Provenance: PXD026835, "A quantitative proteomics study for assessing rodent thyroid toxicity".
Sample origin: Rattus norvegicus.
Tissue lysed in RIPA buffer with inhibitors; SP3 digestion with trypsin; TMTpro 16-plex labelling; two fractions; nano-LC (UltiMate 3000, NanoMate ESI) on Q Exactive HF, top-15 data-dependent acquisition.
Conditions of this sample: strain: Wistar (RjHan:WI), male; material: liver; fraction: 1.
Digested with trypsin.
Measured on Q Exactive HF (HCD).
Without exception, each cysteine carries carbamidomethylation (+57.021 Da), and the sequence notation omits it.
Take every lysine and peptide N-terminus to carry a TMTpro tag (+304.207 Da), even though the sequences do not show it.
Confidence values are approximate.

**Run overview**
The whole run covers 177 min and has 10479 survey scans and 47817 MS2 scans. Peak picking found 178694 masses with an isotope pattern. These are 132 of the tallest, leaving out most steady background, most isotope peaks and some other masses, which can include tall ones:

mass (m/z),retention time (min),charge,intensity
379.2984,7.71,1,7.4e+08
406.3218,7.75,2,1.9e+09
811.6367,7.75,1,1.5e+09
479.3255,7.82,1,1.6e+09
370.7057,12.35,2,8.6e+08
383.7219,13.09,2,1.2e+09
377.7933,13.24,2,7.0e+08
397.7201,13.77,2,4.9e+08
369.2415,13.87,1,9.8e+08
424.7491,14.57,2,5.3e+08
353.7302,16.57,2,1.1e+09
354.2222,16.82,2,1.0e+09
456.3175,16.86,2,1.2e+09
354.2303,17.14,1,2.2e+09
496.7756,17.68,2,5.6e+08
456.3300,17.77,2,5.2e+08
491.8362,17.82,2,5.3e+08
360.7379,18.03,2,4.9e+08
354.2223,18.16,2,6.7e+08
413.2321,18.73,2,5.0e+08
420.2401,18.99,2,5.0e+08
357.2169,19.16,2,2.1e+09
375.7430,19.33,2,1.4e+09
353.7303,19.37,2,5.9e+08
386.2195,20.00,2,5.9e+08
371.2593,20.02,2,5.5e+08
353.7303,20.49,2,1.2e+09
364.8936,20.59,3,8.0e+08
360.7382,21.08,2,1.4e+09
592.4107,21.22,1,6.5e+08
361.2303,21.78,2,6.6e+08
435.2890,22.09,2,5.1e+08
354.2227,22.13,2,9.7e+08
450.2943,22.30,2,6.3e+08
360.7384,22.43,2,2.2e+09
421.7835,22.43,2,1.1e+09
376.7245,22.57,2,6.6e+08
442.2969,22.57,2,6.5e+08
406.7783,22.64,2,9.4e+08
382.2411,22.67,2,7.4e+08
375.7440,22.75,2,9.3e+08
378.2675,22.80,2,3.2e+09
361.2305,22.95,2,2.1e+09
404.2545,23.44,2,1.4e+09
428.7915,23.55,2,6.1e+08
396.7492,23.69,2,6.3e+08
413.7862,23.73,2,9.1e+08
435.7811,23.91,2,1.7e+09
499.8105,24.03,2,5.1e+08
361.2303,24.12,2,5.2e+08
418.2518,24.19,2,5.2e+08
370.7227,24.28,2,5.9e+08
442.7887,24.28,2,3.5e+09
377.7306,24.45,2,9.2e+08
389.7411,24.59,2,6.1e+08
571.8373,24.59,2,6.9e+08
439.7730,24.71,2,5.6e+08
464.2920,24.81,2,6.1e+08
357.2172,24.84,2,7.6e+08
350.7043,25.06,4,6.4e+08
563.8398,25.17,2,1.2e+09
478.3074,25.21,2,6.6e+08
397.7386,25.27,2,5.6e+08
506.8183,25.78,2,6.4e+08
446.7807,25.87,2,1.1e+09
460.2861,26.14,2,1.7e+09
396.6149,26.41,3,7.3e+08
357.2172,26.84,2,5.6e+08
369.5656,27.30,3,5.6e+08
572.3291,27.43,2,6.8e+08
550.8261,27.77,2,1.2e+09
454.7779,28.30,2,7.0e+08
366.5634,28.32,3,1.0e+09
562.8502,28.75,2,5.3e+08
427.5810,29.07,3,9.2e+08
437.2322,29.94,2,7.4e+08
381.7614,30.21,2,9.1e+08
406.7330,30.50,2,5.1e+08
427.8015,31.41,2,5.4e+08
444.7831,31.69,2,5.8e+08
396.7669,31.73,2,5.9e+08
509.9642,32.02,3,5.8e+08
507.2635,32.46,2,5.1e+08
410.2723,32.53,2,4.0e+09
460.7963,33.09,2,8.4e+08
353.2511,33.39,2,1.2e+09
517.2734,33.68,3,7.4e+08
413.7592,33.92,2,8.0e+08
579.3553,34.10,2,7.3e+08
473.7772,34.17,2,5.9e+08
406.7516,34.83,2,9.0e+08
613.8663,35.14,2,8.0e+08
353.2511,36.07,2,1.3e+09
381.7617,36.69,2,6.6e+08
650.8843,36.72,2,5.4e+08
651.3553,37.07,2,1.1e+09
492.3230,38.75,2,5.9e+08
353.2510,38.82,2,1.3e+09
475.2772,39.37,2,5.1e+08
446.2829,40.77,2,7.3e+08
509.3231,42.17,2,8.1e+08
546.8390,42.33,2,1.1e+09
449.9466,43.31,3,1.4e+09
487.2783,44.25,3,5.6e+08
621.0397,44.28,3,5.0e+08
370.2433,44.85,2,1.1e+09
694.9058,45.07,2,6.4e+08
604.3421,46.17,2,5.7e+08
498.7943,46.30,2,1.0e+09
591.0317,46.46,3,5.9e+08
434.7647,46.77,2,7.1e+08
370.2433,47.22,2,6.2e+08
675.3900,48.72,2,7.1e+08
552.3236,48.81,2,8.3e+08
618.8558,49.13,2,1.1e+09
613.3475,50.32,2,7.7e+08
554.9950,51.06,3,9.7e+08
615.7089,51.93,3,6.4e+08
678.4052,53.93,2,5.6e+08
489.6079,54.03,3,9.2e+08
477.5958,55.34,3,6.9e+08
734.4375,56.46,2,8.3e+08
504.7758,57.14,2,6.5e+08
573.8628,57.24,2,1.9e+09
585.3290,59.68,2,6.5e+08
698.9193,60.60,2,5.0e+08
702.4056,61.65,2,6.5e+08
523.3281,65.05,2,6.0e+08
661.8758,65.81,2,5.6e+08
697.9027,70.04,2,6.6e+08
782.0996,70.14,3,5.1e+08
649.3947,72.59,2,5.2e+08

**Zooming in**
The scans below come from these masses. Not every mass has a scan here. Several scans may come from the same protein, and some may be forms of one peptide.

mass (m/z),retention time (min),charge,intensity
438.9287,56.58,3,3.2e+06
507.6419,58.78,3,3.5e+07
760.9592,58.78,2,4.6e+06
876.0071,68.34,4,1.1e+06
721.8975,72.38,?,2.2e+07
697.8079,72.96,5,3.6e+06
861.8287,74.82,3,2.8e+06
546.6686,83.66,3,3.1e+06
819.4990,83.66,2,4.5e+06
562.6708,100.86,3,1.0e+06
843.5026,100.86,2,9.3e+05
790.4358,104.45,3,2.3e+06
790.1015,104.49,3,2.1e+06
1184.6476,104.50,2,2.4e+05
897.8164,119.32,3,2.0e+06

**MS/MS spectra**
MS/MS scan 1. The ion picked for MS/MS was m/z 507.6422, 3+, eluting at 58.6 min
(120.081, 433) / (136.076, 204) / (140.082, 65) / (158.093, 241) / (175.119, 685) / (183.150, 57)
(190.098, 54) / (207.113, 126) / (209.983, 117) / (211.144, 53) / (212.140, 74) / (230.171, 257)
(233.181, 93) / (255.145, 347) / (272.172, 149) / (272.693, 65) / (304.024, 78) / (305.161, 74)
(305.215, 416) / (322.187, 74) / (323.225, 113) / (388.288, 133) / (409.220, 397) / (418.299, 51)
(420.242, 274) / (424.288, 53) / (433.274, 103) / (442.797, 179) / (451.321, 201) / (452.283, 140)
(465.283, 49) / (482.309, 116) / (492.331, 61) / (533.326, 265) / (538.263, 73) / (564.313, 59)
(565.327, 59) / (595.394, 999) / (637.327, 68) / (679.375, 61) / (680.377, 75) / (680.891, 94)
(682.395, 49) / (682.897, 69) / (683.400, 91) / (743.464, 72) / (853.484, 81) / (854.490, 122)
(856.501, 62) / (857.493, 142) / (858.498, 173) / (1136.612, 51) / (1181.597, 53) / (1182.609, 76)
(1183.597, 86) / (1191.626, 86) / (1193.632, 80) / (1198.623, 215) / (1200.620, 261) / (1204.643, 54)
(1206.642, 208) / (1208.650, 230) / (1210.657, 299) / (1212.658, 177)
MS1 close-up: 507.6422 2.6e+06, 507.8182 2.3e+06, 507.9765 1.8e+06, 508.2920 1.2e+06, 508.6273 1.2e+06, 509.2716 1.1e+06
Fragment annotation:
ion	m/z
y(1)	175.119
imm(F)	120.081
whole tag	305.215
y(3)	409.220
y(1)-NH3	158.093
b(2)^2+	442.797
b(1)	452.283
y(2)-NH3	305.161
y(2)	322.187
y(4)	538.263
y(5)	637.327
b(3)^2+	492.331
a(1)	424.288
Matches:
- FKVESFR (prob. 99%)

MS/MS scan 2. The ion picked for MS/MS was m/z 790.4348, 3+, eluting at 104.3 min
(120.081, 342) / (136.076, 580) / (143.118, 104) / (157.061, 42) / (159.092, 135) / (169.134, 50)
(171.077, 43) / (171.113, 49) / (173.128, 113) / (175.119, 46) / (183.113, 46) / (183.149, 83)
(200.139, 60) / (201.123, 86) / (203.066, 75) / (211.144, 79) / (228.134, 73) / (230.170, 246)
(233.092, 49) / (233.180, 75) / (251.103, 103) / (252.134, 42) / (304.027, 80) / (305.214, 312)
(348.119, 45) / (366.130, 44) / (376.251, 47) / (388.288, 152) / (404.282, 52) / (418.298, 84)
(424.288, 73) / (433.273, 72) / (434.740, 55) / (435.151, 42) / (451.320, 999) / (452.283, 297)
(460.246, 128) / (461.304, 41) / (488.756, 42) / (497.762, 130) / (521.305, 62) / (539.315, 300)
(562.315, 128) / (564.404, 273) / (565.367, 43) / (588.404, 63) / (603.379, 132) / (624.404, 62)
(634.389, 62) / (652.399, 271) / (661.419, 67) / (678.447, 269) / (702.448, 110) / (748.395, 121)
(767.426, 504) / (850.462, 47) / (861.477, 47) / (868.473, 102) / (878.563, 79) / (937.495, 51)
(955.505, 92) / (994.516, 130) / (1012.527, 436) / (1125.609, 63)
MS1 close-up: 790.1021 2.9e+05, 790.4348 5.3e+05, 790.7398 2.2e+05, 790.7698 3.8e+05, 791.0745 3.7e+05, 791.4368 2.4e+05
Fragment annotation:
ion	m/z
y(1)	451.320
imm(Y)	136.076
b(4)	767.426
b(7)	1012.527
imm(F)	120.081
whole tag	305.214
b(2)	539.315
b(1)	452.283
y(2)	564.404
b(3)	652.399
y(3)	678.447
b(7)-H2O	994.516
int. SI-CO	173.128
int. GI-CO	143.118
int. YS	251.103
b(5)	868.473
b(6)	955.505
int. SI	201.123
y(5)	878.563
int. SD	203.066
a(1)	424.288
int. LN	228.134
y(3)-NH3	661.419
b(8)	1125.609
a(3)	624.404
b(3)-H2O	634.389
b(2)-H2O	521.305
int. LN-CO	200.139
b(6)-H2O	937.495
int. YS-H2O	233.092
int. GI	171.113
b(5)-H2O	850.462
int. SI-H2O	183.113
int. SDY-H2O	348.119
int. SDY	366.130
Matches:
- FSIDTSGISDYSLNIK via the M+1 peak (prob. 99%)

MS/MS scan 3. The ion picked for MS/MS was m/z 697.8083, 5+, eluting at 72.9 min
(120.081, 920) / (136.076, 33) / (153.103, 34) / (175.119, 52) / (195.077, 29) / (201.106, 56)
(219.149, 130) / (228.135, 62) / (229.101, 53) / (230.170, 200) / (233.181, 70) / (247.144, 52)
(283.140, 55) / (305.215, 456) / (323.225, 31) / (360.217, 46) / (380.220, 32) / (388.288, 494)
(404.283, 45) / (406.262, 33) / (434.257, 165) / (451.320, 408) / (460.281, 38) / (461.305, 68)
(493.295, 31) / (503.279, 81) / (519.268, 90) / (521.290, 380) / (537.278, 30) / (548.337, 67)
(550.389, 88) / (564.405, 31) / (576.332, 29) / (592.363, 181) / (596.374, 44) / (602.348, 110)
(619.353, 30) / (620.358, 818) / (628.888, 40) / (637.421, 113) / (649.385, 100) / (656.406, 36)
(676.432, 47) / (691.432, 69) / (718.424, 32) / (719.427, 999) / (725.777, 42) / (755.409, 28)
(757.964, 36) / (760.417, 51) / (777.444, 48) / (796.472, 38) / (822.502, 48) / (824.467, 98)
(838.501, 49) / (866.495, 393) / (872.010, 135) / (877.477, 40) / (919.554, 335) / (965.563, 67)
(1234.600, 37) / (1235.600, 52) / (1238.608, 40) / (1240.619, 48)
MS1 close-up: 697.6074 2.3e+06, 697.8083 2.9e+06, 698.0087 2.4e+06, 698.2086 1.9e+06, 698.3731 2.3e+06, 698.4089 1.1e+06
Fragment annotation:
ion	m/z
b(4)	719.427
imm(F)	120.081
b(3)	620.358
whole tag	305.215
y(1)	451.320
b(5)	866.495
b(2)	521.290
y(6)	919.554
a(3)	592.363
b(1)	434.257
y(10)^2+	872.010
int. VF-CO	219.149
y(3)	637.421
b(3)-H2O	602.348
int. TDK	649.385
int. KPMY	824.467
y(2)	550.389
b(2)-H2O	503.279
a(4)	691.432
int. DK	548.337
b(6)	965.563
int. VQ	228.135
int. PM-CO	201.106
int. PGQ	283.140
int. PM	229.101
int. VF	247.144
a(5)	838.501
int. QTDK	777.444
y(5)	822.502
y(7)^2+	676.432
int. YK	596.374
y(11)^3+	725.777
y(6)^2+	460.281
y(8)^2+	757.964
a(1)	406.262
imm(Y)	136.076
a(2)	493.295
Matches:
- ESVVFVQTDKPMYKPGQSVK via the M+1 peak (prob. 99%)

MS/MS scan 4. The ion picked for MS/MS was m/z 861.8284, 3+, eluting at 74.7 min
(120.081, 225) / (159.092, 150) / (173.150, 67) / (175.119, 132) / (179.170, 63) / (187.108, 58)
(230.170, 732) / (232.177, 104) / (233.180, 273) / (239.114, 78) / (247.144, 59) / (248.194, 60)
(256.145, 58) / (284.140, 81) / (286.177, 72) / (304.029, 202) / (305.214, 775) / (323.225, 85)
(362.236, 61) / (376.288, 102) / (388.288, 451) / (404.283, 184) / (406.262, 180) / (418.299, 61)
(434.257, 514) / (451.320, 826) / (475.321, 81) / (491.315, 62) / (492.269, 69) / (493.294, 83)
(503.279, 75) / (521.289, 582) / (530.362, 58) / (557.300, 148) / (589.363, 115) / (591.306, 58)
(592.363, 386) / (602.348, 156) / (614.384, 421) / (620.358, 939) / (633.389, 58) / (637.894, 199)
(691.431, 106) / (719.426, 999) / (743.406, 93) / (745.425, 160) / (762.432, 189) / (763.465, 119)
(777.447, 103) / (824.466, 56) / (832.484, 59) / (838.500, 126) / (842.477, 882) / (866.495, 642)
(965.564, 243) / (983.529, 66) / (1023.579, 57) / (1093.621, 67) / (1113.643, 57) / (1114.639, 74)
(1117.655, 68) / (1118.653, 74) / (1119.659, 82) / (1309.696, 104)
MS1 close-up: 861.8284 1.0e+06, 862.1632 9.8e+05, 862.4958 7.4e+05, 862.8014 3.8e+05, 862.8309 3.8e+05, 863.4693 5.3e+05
Fragment annotation:
ion	m/z
b(4)	719.426
b(3)	620.358
y(4)	842.477
y(1)	451.320
whole tag	305.214
b(5)	866.495
b(2)	521.289
b(1)	434.257
y(2)	614.384
a(3)	592.363
b(6)	965.564
imm(F)	120.081
y(5)^2+	637.894
a(1)	406.262
y(3)	745.425
b(3)-H2O	602.348
a(5)	838.500
a(4)	691.431
b(9)	1309.696
int. QTDK	777.447
a(2)	493.294
b(2)-H2O	503.279
int. SVV	286.177
b(7)	1093.621
int. VF	247.144
int. KP	530.362
int. SV	187.108
y(12)-NH3^2+	1023.579
y(4)-H2O	824.466
Matches:
- ESVVFVQTDKPMYK (prob. 99%)

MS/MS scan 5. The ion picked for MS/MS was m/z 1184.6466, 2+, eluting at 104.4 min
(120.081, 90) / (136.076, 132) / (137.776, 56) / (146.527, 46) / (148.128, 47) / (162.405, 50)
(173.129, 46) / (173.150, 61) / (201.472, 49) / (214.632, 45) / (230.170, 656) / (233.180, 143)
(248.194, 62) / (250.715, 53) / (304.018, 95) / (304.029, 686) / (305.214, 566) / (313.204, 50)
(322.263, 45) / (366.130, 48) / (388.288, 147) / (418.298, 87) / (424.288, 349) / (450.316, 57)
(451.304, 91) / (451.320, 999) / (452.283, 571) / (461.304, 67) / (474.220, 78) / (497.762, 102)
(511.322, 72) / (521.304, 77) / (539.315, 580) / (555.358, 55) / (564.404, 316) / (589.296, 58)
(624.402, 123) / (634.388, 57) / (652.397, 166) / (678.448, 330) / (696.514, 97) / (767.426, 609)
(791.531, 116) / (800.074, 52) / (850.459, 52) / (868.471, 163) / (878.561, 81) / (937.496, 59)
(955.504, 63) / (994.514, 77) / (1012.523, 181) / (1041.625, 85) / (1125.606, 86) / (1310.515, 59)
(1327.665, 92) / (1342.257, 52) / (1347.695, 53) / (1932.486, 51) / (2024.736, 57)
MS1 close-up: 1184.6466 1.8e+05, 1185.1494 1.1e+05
Fragment annotation:
ion	m/z
y(1)	451.320
b(4)	767.426
b(2)	539.315
b(1)	452.283
whole tag	305.214
a(1)	424.288
y(3)	678.448
y(2)	564.404
b(7)	1012.523
b(3)	652.397
b(5)	868.471
imm(Y)	136.076
a(3)	624.402
y(4)	791.531
b(10)	1327.665
imm(F)	120.081
b(8)	1125.606
y(6)	1041.625
y(5)	878.561
b(2)-H2O	521.304
b(7)-H2O	994.514
a(2)	511.322
b(6)	955.504
b(6)-H2O	937.496
b(3)-H2O	634.388
b(5)-H2O	850.459
int. SDY	366.130
Matches:
- FSIDTSGISDYSLNIK (prob. 99%)

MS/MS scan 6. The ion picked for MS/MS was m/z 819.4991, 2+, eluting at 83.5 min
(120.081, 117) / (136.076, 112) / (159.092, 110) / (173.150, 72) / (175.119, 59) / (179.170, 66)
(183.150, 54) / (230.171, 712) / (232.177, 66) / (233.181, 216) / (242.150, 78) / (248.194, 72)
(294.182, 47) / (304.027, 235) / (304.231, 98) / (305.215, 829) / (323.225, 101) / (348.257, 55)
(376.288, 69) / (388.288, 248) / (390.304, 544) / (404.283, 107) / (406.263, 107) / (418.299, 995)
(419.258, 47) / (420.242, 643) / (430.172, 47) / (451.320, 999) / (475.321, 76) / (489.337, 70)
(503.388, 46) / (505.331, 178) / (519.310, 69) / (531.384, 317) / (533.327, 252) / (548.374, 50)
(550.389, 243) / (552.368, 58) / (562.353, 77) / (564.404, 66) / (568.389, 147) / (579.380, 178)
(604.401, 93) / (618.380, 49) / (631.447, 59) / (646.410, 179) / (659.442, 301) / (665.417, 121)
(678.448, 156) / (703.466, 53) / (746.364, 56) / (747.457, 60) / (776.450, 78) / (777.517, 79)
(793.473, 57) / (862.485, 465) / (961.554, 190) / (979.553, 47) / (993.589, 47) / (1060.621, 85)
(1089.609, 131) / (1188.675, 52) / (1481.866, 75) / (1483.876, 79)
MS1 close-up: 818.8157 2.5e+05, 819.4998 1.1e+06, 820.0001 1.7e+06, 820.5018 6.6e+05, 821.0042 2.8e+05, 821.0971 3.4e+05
Fragment annotation:
ion	m/z
y(1)	451.320
b(1)	418.299
whole tag	305.215
a(1)	390.304
b(2)	531.384
b(3)	659.442
y(2)	550.389
y(6)-H2O	1089.609
y(3)	665.417
imm(W)	159.092
y(4)-NH3	776.450
a(3)	631.447
y(4)	793.473
y(5)	979.553
int. WQD	430.172
a(2)	503.388
Matches:
- IIQWQDVK (prob. 99%)

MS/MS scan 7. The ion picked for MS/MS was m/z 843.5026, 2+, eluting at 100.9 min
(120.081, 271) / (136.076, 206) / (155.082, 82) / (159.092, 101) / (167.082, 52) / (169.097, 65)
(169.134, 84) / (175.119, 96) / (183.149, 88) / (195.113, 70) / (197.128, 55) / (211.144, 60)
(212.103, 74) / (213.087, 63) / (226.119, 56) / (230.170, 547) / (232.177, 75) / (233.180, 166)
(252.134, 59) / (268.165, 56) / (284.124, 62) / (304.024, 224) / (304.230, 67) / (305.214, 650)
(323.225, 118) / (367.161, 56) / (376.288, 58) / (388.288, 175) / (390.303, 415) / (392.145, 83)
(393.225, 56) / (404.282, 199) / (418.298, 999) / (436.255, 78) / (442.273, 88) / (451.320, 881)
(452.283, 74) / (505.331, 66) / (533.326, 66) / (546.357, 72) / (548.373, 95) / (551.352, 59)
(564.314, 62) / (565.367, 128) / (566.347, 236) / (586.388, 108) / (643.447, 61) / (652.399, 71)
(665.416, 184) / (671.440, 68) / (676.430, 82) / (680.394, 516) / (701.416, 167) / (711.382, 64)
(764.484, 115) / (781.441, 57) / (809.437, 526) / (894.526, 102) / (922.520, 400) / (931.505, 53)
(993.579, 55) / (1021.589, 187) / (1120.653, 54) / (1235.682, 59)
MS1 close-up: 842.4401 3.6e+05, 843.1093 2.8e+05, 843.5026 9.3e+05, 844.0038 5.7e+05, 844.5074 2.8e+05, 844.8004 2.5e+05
Fragment annotation:
ion	m/z
b(1)	418.298
y(1)	451.320
whole tag	305.214
b(4)	809.437
b(3)	680.394
a(1)	390.303
b(5)	922.520
imm(F)	120.081
y(2)	566.347
b(6)	1021.589
y(3)	665.416
b(2)	565.367
y(4)	764.484
a(5)	894.526
int. FDE	392.145
a(3)	652.399
b(8)	1235.682
a(4)	781.441
b(7)	1120.653
Matches:
- LFDELVVDK (prob. 99%)

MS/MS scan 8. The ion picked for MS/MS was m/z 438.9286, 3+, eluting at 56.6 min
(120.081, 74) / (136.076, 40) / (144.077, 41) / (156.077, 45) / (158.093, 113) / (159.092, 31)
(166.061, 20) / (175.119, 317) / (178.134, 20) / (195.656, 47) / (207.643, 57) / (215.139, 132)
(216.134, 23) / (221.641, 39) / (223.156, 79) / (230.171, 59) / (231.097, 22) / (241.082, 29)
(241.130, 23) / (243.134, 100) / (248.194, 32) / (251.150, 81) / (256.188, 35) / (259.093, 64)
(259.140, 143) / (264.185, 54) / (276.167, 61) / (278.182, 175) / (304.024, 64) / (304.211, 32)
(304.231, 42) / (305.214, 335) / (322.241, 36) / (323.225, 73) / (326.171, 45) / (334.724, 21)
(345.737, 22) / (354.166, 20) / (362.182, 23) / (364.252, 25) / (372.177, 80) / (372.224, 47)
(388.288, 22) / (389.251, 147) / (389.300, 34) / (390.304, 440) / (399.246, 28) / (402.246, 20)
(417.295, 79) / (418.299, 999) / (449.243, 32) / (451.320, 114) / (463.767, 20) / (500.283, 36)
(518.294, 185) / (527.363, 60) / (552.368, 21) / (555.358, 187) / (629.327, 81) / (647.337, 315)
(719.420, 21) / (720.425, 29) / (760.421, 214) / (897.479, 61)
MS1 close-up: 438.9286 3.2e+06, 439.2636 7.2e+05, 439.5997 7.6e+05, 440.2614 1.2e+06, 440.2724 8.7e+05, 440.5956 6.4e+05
Fragment annotation:
ion	m/z
b(1)	418.299
a(1)	390.304
whole tag	305.214
y(1)	175.119
y(5)	647.337
y(6)	760.421
b(2)	555.358
y(4)	518.294
b(2)^2+	278.182
y(3)	389.251
y(2)-NH3	259.140
int. LT	215.139
y(1)-NH3	158.093
int. LE	243.134
y(5)-H2O	629.327
int. HL	251.150
int. LEE	372.177
int. HL-CO	223.156
int. EE	259.093
y(7)	897.479
y(2)	276.167
a(2)	527.363
y(3)-NH3	372.224
y(4)-H2O	500.283
y(7)^2+	449.243
int. EE-H2O	241.082
b(4)^2+	399.246
int. EE-CO	231.097
b(3)^2+	334.724
b(5)^2+	463.767
int. LEE-H2O	354.166
Matches:
- IHLEELTR (prob. 99%)

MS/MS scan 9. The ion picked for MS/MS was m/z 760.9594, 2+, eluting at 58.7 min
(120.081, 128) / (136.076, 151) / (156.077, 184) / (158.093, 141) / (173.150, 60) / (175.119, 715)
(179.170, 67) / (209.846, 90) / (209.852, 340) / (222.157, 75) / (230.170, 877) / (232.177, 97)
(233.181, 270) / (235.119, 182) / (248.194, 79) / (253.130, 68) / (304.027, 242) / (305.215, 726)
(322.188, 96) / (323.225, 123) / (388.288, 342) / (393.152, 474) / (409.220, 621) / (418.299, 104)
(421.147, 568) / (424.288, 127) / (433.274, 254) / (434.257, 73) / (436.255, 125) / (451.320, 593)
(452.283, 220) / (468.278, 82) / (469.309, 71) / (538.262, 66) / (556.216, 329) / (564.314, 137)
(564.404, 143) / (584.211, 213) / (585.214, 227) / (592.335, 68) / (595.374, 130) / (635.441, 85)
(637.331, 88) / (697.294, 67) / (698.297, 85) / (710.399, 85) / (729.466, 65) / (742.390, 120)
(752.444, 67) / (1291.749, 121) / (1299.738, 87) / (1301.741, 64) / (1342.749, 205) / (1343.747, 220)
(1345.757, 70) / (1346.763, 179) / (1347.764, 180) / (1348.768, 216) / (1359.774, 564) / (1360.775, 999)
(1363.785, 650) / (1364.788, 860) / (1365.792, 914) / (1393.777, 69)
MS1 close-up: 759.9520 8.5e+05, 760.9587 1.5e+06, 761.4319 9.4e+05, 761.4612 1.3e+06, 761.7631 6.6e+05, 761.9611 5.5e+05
The same neutral mass as scan 1, in a different charge state and at about the same time. The peaks in common include that scan's b(1), y(1), y(2), y(3), y(4) and y(5).
Fragment annotation:
ion	m/z
whole tag	305.215
y(1)	175.119
y(3)	409.220
b(1)	452.283
y(1)-NH3	158.093
imm(F)	120.081
a(1)	424.288
y(2)	322.188
y(5)	637.331
precursor-NH3^2+	752.444
y(4)	538.262
Matches:
- FKVESFR (prob. 90%)

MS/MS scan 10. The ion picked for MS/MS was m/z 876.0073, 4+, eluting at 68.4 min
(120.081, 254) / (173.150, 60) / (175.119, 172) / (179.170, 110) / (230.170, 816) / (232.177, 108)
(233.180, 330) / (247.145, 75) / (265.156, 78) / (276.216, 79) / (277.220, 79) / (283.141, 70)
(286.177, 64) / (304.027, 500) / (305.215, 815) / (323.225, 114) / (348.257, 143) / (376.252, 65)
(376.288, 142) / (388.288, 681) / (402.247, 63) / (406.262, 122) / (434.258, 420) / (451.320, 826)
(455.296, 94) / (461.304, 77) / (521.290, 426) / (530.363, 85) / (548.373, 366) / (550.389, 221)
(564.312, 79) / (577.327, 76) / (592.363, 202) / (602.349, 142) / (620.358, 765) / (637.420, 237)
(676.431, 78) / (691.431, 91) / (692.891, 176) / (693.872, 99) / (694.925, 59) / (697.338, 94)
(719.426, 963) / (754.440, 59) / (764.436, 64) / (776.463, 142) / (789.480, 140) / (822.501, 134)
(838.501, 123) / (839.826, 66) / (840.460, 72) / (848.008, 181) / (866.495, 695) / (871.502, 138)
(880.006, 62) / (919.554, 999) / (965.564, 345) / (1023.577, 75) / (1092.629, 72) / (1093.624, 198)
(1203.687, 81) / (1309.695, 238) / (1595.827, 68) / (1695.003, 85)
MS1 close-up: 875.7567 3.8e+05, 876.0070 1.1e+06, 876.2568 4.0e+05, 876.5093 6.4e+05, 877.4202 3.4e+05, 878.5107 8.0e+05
Fragment annotation:
ion	m/z
y(6)	919.554
b(4)	719.426
y(1)	451.320
whole tag	305.215
b(3)	620.358
b(5)	866.495
b(2)	521.290
b(1)	434.258
b(6)	965.564
imm(F)	120.081
b(9)	1309.695
y(3)	637.420
y(2)	550.389
a(3)	592.363
b(7)	1093.624
y(10)-CH4SO^2+	848.008
b(3)-H2O	602.349
b(10)^2+	871.502
y(5)	822.501
a(5)	838.501
a(1)	406.262
a(4)	691.431
y(10)-CH4SO	1695.003
int. KP	530.363
y(7)^2+	676.431
int. VF	247.145
int. KPM(ox)Y	840.460
int. PGQ	283.141
int. SVV	286.177
y(10)^2+	880.006
Matches:
- ESVVFVQTDKPM(ox)YKPGQSVK via the M+1 peak (prob. 99%)

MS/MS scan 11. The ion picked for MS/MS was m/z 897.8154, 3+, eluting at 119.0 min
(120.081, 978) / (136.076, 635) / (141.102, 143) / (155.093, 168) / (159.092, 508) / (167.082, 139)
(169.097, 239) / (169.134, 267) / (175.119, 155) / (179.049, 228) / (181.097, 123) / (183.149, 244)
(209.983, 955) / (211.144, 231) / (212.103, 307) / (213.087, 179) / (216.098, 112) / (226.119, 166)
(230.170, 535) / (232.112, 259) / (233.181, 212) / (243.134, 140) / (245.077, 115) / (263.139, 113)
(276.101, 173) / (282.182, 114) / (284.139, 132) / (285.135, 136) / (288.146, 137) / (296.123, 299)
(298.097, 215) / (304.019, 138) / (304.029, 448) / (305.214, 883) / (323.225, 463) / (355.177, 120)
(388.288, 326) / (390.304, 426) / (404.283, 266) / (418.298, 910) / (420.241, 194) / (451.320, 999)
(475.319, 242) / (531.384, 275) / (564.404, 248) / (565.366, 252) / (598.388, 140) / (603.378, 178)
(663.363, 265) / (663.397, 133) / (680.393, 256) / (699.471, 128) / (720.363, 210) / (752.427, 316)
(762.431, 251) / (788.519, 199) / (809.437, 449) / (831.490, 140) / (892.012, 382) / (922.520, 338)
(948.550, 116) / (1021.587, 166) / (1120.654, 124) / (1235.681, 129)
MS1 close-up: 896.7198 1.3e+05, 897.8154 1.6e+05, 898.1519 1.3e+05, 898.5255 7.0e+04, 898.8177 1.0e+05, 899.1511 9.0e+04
Compared with scan 7, this peptide measures about 1005.43 Da heavier. Shared peaks include scan 7's b(1), b(2), b(3), b(4), b(5), b(6), b(7) and b(8).
Fragment annotation:
ion	m/z
imm(F)	120.081
b(1)	418.298
whole tag	305.214
b(4)	809.437
a(1)	390.304
b(10)^2+	892.012
b(5)	922.520
int. DKD	663.363
b(3)	680.393
b(2)	565.366
int. VDKD	762.431
y(9)-NH3^2+	720.363
b(6)	1021.587
b(8)	1235.681
b(7)	1120.654
b(11)^2+	948.550
Matches:
- LFDELVVDKDLFHCVSF (prob. 99%)

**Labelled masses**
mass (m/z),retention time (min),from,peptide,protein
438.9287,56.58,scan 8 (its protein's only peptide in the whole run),IHLEELTR,Pepd (rests on one peptide)
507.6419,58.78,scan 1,FKVESFR,Pebp1
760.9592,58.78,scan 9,FKVESFR,Pebp1
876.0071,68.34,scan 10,ESVVFVQTDKPM(ox)YKPGQSVK via the M+1 peak,A1i3 (or a close relative)
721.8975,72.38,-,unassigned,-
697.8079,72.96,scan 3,ESVVFVQTDKPMYKPGQSVK via the M+1 peak,A1i3 (or a close relative)
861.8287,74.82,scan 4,ESVVFVQTDKPMYK,A1i3 (or a close relative)
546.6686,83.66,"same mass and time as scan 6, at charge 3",IIQWQDVK,a variant or close relative of A1i3
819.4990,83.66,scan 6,IIQWQDVK,a variant or close relative of A1i3
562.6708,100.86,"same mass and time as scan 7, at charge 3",LFDELVVDK,A1i3 (or a close relative)
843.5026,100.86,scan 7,LFDELVVDK,A1i3 (or a close relative)
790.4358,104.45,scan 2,FSIDTSGISDYSLNIK via the M+1 peak,a variant or close relative of A1i3
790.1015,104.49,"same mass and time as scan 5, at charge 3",FSIDTSGISDYSLNIK,a variant or close relative of A1i3
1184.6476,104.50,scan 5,FSIDTSGISDYSLNIK,a variant or close relative of A1i3
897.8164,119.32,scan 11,LFDELVVDKDLFHCVSF,A1i3

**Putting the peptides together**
- Scans 2, 3, 4, 5, 6, 7, 10 and 11: 6 peptides of Alpha-1-inhibitor 3 (A1i3, P14046) or of its close relatives.